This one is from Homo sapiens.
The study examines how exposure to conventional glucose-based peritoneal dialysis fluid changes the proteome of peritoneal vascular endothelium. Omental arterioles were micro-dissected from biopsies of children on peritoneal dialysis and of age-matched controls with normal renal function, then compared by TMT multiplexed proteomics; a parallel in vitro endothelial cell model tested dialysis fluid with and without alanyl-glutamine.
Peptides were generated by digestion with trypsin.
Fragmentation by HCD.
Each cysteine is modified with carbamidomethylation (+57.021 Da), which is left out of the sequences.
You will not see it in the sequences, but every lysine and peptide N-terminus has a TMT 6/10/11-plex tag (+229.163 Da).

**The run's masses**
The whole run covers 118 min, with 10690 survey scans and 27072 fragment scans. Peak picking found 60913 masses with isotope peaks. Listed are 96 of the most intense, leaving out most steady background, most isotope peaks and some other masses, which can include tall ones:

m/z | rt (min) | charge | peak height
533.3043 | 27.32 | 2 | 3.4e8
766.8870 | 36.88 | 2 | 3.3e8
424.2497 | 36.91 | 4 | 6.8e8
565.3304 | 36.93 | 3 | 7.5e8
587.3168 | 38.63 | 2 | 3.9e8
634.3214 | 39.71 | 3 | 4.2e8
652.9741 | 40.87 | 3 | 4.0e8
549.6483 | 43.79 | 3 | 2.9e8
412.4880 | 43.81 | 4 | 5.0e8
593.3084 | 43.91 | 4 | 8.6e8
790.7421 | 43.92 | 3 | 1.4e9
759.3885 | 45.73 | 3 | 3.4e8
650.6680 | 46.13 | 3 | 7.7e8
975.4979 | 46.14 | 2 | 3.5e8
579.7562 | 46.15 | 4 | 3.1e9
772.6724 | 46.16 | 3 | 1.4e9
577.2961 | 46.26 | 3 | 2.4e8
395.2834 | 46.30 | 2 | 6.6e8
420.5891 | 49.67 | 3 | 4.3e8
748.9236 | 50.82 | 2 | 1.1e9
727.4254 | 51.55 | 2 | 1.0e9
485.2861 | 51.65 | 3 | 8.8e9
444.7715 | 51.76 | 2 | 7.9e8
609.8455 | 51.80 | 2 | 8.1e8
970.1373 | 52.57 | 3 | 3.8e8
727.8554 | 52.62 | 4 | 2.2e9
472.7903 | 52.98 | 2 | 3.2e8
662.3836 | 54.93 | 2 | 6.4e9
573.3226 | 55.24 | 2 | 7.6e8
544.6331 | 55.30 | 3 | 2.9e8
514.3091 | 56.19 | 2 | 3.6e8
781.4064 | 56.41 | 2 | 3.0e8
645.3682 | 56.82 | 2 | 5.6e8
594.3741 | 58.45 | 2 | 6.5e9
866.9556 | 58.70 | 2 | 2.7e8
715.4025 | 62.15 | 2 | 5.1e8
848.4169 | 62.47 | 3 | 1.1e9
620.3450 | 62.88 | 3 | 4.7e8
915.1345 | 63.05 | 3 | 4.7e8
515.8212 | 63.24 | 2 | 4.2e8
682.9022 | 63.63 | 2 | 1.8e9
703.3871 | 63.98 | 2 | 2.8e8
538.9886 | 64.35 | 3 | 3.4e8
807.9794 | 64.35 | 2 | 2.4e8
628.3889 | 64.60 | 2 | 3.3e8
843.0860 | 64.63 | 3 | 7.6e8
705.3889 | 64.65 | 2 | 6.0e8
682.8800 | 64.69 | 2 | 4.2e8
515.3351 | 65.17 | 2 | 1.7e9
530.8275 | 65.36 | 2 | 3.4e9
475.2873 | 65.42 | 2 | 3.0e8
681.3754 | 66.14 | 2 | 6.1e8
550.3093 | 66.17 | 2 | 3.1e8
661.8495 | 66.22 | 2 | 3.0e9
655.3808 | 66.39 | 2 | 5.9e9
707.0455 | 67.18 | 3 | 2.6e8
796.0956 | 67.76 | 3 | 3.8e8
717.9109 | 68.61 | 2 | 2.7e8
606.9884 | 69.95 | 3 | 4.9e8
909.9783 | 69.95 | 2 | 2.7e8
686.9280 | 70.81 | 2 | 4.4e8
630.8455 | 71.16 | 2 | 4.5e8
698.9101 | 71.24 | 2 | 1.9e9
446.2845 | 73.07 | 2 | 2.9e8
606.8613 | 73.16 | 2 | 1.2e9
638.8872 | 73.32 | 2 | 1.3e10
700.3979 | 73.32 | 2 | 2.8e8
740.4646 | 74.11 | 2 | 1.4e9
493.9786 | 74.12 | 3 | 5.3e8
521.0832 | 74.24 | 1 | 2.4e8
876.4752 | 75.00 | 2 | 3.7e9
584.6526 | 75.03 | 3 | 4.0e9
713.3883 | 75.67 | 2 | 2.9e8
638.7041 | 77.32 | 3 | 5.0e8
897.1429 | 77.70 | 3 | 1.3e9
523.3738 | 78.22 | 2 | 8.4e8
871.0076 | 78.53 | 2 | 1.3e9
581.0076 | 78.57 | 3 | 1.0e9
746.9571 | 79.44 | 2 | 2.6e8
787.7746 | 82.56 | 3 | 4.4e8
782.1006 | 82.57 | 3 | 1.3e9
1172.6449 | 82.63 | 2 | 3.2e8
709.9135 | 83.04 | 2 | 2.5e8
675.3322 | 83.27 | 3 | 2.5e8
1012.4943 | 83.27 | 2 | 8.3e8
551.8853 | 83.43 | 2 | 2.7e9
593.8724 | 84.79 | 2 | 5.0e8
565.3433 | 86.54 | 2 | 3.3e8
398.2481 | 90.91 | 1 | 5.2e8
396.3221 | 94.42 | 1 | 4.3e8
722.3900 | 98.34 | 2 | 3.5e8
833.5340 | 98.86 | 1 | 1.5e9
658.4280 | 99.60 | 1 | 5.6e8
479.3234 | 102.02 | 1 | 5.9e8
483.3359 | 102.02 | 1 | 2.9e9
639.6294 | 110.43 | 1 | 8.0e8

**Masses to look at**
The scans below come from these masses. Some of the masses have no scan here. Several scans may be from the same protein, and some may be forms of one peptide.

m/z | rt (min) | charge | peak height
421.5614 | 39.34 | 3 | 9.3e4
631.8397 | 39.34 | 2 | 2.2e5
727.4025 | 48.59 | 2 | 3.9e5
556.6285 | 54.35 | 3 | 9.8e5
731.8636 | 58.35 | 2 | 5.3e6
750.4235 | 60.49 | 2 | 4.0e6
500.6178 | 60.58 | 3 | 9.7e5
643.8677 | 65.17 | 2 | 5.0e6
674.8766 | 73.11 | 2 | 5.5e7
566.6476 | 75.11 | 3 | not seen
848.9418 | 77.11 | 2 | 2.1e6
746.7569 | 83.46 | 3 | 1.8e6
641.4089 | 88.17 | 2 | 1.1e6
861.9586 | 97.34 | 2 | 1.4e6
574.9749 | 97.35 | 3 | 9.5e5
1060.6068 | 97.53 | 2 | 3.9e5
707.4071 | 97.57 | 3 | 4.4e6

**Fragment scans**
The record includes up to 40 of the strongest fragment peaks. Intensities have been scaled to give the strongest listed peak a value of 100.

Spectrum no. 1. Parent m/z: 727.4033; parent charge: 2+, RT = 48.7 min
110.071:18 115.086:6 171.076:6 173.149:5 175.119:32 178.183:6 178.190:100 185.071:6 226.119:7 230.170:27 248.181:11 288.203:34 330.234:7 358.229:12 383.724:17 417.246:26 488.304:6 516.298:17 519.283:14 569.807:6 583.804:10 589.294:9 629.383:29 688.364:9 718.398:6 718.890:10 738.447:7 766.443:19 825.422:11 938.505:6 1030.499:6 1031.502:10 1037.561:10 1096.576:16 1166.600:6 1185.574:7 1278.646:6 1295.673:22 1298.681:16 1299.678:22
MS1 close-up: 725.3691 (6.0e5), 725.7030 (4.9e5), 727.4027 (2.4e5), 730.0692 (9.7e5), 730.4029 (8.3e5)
Explained peaks: 175.119: y1 +R, 288.203: y2 +I, 417.246: y3 +E, 589.294: y5 +GD, 688.364: y6 +V, 825.422: y7 +H, 938.505: y8 +L, 1096.576: y10 +GT, 358.229: b1 +Q, 516.298: b3 +GT, 629.383: b4 +L, 766.443: b5 +H, 383.724: b5++, 1037.561: b8 +VGD, 519.283: b8++, 1166.600: b9 +E, 583.804: b9++, 330.234: a1, 488.304: a3, 738.447: a5, 718.398: p-H2O++, 718.890: p-NH3++, 110.071: immonium H, 230.170: whole tag
Best hit: QGTLHVGDEIR (prob. 99%)

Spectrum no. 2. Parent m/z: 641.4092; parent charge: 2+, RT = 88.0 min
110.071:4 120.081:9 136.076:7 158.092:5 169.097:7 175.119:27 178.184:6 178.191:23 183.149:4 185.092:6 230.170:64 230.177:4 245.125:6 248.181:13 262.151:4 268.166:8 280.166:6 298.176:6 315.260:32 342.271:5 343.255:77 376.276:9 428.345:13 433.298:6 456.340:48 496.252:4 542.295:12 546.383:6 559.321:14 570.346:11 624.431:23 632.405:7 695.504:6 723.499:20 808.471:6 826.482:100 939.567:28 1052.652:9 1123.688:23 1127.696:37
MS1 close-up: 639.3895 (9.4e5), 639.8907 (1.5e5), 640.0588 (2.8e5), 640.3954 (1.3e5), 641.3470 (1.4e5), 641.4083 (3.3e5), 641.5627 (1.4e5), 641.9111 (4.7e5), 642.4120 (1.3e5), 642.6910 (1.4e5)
Explained peaks: 175.119: y1 +R, 262.151: y2 +S, 559.321: y5 +PSI, 280.166: y5++, 826.482: y8 +PAV, 939.567: y9 +I, 343.255: b1 +L, 456.340: b2 +I, 624.431: b4 +PA, 723.499: b5 +V, 158.092: y1-NH3, 245.125: y2-NH3, 542.295: y5-NH3, 808.471: y8-H2O, 315.260: a1, 428.345: a2, 695.504: a5, 632.405: p-H2O++, 169.097: internal-PA, 185.092: internal-PS, 268.166: internal-PAV, 298.176: internal-PSI, 230.170: whole tag
Best hit: LIPAVPSISR (prob. 99%)

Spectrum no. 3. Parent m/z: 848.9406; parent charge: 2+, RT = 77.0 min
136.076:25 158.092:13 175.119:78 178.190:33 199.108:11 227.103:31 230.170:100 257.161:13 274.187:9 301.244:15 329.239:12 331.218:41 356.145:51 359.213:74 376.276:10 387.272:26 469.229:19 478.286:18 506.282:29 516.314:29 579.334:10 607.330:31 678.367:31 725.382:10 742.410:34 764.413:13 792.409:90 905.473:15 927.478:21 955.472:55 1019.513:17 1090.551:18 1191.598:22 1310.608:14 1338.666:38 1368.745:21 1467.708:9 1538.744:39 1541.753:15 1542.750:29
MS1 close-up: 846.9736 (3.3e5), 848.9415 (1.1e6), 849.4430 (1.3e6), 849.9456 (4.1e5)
Explained peaks: 175.119: y1 +R, 274.187: y2 +V, 387.272: y3 +I, 516.314: y4 +E, 742.410: y6 +PE, 905.473: y7 +Y, 1019.513: y8 +N, 1090.551: y9 +A, 1191.598: y10 +T, 1338.666: y11 +F, 359.213: b1 +E, 506.282: b2 +F, 607.330: b3 +T, 678.367: b4 +A, 792.409: b5 +N, 955.472: b6 +Y, 1310.608: b9 +PEE, 158.092: y1-NH3, 257.161: y2-NH3, 725.382: y6-NH3, 331.218: a1, 478.286: a2, 579.334: a3, 764.413: a5, 927.478: a6, 199.108: internal-PE-CO, 227.103: internal-PE, 356.145: internal-PEE, 469.229: internal-PEEI, 136.076: immonium Y, 230.170: whole tag
Best hit: EFTANYPEEIVR (prob. 99%)

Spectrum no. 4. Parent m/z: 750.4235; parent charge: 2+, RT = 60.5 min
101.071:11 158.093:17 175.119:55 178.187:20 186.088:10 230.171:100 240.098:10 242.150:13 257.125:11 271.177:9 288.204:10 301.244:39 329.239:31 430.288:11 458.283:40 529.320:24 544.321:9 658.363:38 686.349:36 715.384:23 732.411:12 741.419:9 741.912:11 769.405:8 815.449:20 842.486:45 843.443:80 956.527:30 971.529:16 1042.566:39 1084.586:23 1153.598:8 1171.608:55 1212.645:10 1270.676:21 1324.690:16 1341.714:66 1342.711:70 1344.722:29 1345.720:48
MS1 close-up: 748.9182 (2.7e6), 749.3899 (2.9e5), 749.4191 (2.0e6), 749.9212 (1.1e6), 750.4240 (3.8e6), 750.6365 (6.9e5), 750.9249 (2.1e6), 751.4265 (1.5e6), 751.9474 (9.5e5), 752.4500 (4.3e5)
Explained peaks: 175.119: y1 +R, 288.204: y2 +L, 544.321: y4 +QQ, 842.486: y7 +GQL, 971.529: y8 +E, 1042.566: y9 +A, 1171.608: y10 +E, 329.239: b1 +V, 458.283: b2 +E, 529.320: b3 +A, 658.363: b4 +E, 715.384: b5 +G, 843.443: b6 +Q, 956.527: b7 +L, 1084.586: b8 +Q, 1212.645: b9 +Q, 158.093: y1-NH3, 271.177: y2-NH3, 1153.598: y10-H2O, 301.244: a1, 430.288: a2, 815.449: a6, 741.419: p-H2O++, 741.912: p-NH3++, 186.088: internal-GQ, 242.150: internal-QL, 257.125: internal-QQ, 101.071: immonium Q, 230.171: whole tag
Best hit: VEAEGQLQQLR (prob. 99%)

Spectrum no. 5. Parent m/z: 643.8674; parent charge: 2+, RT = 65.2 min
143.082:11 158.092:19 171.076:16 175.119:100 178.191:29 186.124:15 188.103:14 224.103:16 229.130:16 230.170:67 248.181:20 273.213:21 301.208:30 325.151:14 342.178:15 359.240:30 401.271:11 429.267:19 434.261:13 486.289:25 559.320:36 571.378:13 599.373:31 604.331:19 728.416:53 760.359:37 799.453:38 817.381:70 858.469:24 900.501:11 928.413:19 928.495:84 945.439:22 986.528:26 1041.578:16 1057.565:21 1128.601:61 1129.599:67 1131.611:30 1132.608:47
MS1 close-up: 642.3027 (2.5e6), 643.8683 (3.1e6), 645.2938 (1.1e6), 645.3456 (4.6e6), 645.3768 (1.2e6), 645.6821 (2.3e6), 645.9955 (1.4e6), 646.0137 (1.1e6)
Explained peaks: 175.119: y1 +R, 359.240: y3 +LA, 559.320: y5 +AE, 858.469: y8 +GLE, 986.528: y9 +Q, 301.208: b1 +A, 429.267: b2 +Q, 486.289: b3 +G, 599.373: b4 +L, 728.416: b5 +E, 799.453: b6 +A, 928.495: b7 +E, 1041.578: b8 +L, 158.092: y1-NH3, 229.130: y2-NH3, 273.213: a1, 401.271: a2, 571.378: a4, 900.501: a7, 230.170: whole tag
Best hit: AQGLEAELAR (prob. 99%)

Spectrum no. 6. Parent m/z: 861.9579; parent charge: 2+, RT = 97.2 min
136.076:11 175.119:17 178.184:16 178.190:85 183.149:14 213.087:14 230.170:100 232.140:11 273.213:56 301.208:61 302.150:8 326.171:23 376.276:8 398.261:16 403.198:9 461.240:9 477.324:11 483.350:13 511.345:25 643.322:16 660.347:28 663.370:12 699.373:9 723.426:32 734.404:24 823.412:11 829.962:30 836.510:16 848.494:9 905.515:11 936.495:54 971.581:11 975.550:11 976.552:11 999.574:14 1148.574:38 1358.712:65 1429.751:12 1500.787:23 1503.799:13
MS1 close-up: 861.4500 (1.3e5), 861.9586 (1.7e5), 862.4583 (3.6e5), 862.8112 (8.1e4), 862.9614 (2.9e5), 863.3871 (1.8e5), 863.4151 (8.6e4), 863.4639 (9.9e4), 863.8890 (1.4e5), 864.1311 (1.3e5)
Explained peaks: 175.119: y1 +R, 301.208: b1 +A, 398.261: b2 +P, 511.345: b3 +L, 723.426: b5 +PD, 836.510: b6 +L, 999.574: b7 +Y, 660.347: y6-CH4SO, 823.412: y7-CH4SO, 936.495: y8-CH4SO, 1148.574: y10-CH4SO, 1358.712: y12-CH4SO, 273.213: a1, 483.350: a3, 971.581: a7, 829.962: p-CH4SO++, 302.150: internal-PFG, 326.171: internal-LPD, 403.198: internal-PFGT, 699.373: internal-PLPDLY, 136.076: immonium Y, 230.170: whole tag
Best hit: APLPDLYPFGTM[+15.9949]R (prob. 99%)

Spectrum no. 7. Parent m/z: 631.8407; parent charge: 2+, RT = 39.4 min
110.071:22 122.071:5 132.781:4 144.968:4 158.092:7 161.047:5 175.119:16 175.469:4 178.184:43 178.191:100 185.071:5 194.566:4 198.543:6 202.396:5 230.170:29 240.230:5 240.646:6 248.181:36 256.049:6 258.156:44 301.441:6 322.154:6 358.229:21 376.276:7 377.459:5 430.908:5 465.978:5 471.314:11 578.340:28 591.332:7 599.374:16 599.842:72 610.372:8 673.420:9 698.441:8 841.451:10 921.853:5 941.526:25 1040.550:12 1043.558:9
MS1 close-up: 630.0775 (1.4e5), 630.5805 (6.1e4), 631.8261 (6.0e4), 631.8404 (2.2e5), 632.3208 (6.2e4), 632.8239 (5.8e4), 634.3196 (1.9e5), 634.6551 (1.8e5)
Explained peaks: 175.119: y1 +R, 322.154: y2 +M[+15.9949], 358.229: b1 +Q, 471.314: b2 +L, 599.374: b3 +Q, 698.441: b4 +V, 941.526: b6 +QD, 158.092: y1-NH3, 258.156: y2-CH4SO, 841.451: y7-CH4SO, 599.842: p-CH4SO++, 230.170: whole tag
Best hit: QLQVQDM[+15.9949]R (prob. 99%)

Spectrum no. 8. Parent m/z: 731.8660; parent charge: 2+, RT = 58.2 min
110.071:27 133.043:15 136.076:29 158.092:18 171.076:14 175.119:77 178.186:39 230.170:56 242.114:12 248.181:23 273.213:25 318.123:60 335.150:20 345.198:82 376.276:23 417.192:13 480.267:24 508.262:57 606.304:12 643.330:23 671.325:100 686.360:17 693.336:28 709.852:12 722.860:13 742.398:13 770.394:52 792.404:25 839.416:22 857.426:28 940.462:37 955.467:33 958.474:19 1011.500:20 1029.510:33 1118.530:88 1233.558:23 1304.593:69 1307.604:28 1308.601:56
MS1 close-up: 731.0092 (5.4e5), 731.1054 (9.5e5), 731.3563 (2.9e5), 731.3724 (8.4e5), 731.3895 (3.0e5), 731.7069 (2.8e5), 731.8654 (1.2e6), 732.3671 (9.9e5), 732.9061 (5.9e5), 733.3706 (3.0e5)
Explained peaks: 175.119: y1 +R, 335.150: y2 +C, 606.304: y5 +TAV, 693.336: y6 +S, 792.404: y7 +V, 955.467: y8 +Y, 1118.530: y9 +Y, 345.198: b1 +D, 508.262: b2 +Y, 671.325: b3 +Y, 770.394: b4 +V, 857.426: b5 +S, 958.474: b6 +T, 1029.510: b7 +A, 158.092: y1-NH3, 318.123: y2-NH3, 417.192: y3-NH3, 839.416: b5-H2O, 940.462: b6-H2O, 1011.500: b7-H2O, 480.267: a2, 643.330: a3, 742.398: a4, 722.860: p-H2O++, 133.043: immonium C(cam), 136.076: immonium Y, 230.170: whole tag
Best hit: DYYVSTAVCR (prob. 99%)

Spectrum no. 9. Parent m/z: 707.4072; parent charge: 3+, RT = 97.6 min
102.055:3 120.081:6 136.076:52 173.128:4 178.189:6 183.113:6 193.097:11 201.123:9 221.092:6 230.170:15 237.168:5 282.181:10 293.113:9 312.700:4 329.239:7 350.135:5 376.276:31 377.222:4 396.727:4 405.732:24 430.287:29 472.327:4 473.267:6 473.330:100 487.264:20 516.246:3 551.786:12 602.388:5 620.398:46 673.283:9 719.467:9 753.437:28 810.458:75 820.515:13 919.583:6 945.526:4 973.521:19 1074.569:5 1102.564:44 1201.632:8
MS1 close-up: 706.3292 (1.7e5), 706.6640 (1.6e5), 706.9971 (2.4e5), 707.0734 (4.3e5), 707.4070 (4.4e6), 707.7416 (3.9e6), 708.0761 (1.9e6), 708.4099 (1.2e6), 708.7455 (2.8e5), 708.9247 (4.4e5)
Explained peaks: 376.276: y1 +K, 473.330: y2 +P, 237.168: y2++, 620.398: y3 +F, 719.467: y4 +V, 820.515: y5 +T, 919.583: y6 +V, 329.239: b1 +V, 430.287: b2 +T, 753.437: b5 +PPE, 810.458: b6 +G, 973.521: b7 +Y, 1102.564: b8 +E, 1201.632: b9 +V, 602.388: y3-H2O, 945.526: a7, 1074.569: a8, 173.128: internal-VT-CO, 183.113: internal-VT-H2O, 193.097: internal-GY-CO, 201.123: internal-VT, 221.092: internal-GY, 293.113: internal-YE, 350.135: internal-EGY, 673.283: internal-PPEGYE, 102.055: immonium E, 120.081: immonium F, 136.076: immonium Y, 230.170: whole tag
Best hit: VTPPEGYEVVTVFPK (prob. 99%)

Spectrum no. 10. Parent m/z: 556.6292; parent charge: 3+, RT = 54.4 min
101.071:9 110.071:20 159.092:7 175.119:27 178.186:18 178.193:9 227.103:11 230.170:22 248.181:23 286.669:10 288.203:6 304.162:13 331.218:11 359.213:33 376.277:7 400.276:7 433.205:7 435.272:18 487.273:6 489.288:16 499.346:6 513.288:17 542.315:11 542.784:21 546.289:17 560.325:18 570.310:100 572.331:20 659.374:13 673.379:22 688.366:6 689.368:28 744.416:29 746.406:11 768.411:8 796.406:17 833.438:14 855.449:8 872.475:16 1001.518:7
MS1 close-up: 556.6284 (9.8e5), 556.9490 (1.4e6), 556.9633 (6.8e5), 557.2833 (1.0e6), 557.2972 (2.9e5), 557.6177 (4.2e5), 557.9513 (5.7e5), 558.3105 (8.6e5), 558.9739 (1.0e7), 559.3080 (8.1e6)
Explained peaks: 175.119: y1 +R, 288.203: y2 +I, 435.272: y3 +F, 572.331: y4 +H, 286.669: y4++, 673.379: y5 +T, 744.416: y6 +A, 872.475: y7 +Q, 1001.518: y8 +E, 359.213: b1 +E, 513.288: b3 +PG, 570.310: b4 +G, 796.406: b6 +PE, 855.449: y7-NH3, 331.218: a1, 542.315: a4, 768.411: a6, 227.103: internal-PE, 101.071: immonium Q, 110.071: immonium H, 230.170: whole tag
Best hit: EPGGPEQATHFIR (prob. 99%)

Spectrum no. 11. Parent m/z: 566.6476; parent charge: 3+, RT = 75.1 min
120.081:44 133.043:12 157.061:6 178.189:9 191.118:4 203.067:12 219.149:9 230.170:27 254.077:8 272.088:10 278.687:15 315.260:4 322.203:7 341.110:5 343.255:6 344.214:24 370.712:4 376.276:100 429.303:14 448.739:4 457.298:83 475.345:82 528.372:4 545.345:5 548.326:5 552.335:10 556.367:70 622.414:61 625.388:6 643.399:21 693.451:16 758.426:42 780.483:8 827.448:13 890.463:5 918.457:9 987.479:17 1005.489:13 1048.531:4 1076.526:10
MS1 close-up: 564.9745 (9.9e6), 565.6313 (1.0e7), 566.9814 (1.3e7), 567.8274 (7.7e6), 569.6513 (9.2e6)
Explained peaks: 376.276: y1 +K, 475.345: y2 +V, 622.414: y3 +F, 693.451: y4 +A, 780.483: y5 +S, 344.214: b1 +N, 457.298: b2 +I, 556.367: b3 +V, 643.399: b4 +S, 758.426: b5 +D, 918.457: b6 +C, 1005.489: b7 +S, 1076.526: b8 +A, 625.388: b4-H2O, 987.479: b7-H2O, 429.303: a2, 528.372: a3, 890.463: a6, 1048.531: a8, 203.067: internal-SD, 120.081: immonium F, 133.043: immonium C(cam), 230.170: whole tag
Best hit: NIVSDCSAFVK (prob. 99%)

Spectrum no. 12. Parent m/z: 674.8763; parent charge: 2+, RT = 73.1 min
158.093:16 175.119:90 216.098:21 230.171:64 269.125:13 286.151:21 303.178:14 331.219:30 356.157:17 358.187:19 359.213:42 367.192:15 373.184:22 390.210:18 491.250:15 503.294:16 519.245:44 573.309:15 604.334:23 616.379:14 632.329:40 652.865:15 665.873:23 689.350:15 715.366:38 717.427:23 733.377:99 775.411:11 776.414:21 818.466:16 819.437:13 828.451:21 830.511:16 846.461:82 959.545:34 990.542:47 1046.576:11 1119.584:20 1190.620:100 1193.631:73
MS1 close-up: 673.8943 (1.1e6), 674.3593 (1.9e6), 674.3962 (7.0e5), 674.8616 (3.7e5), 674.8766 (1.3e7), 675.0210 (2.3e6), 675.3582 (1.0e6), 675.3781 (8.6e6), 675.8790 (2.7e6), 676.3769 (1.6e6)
Explained peaks: 175.119: y1 +R, 303.178: y2 +Q, 390.210: y3 +S, 503.294: y4 +L, 616.379: y5 +L, 717.427: y6 +T, 830.511: y7 +L, 990.542: y8 +C, 359.213: b1 +E, 519.245: b2 +C, 632.329: b3 +L, 733.377: b4 +T, 846.461: b5 +L, 959.545: b6 +L, 1046.576: b7 +S, 158.093: y1-NH3, 286.151: y2-NH3, 373.184: y3-NH3, 715.366: b4-H2O, 828.451: b5-H2O, 331.219: a1, 491.250: a2, 604.334: a3, 818.466: a5, 665.873: p-H2O++, 216.098: internal-SQ, 230.171: whole tag
Best hit: ECLTLLSQR (prob. 99%)

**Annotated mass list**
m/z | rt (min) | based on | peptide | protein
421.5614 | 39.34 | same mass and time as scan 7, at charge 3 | QLQVQDM[+15.9949]R | CROCC
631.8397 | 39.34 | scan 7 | QLQVQDM[+15.9949]R | CROCC
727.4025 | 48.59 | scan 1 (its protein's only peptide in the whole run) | QGTLHVGDEIR | CASK (rests on one peptide)
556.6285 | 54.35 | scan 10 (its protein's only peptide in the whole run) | EPGGPEQATHFIR | NPR2 (rests on one peptide)
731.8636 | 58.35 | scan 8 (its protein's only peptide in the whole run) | DYYVSTAVCR | SPP2 (rests on one peptide)
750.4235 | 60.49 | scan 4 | VEAEGQLQQLR | CROCC
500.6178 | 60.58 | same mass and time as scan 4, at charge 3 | VEAEGQLQQLR | CROCC
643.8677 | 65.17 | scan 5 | AQGLEAELAR | CROCC
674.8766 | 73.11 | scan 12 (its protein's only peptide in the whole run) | ECLTLLSQR | MTX1 (rests on one peptide)
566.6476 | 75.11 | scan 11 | NIVSDCSAFVK | ACSL1
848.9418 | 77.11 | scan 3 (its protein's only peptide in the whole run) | EFTANYPEEIVR | ABCA8 (rests on one peptide)
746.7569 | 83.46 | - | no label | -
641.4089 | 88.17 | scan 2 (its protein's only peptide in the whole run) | LIPAVPSISR | CYP4X1 (rests on one peptide)
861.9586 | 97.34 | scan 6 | APLPDLYPFGTM[+15.9949]R | DDX17
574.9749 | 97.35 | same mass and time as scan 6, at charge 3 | APLPDLYPFGTM[+15.9949]R | DDX17
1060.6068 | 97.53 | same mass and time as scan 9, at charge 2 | VTPPEGYEVVTVFPK | PDLIM1
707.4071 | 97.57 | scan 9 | VTPPEGYEVVTVFPK | PDLIM1

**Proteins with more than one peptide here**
- Scans 4, 5 and 7: 3 peptides of Rootletin (CROCC, Q5TZA2). These scans cover residues 532-539, 1412-1421 and 1806-1816 of its 2017 residues.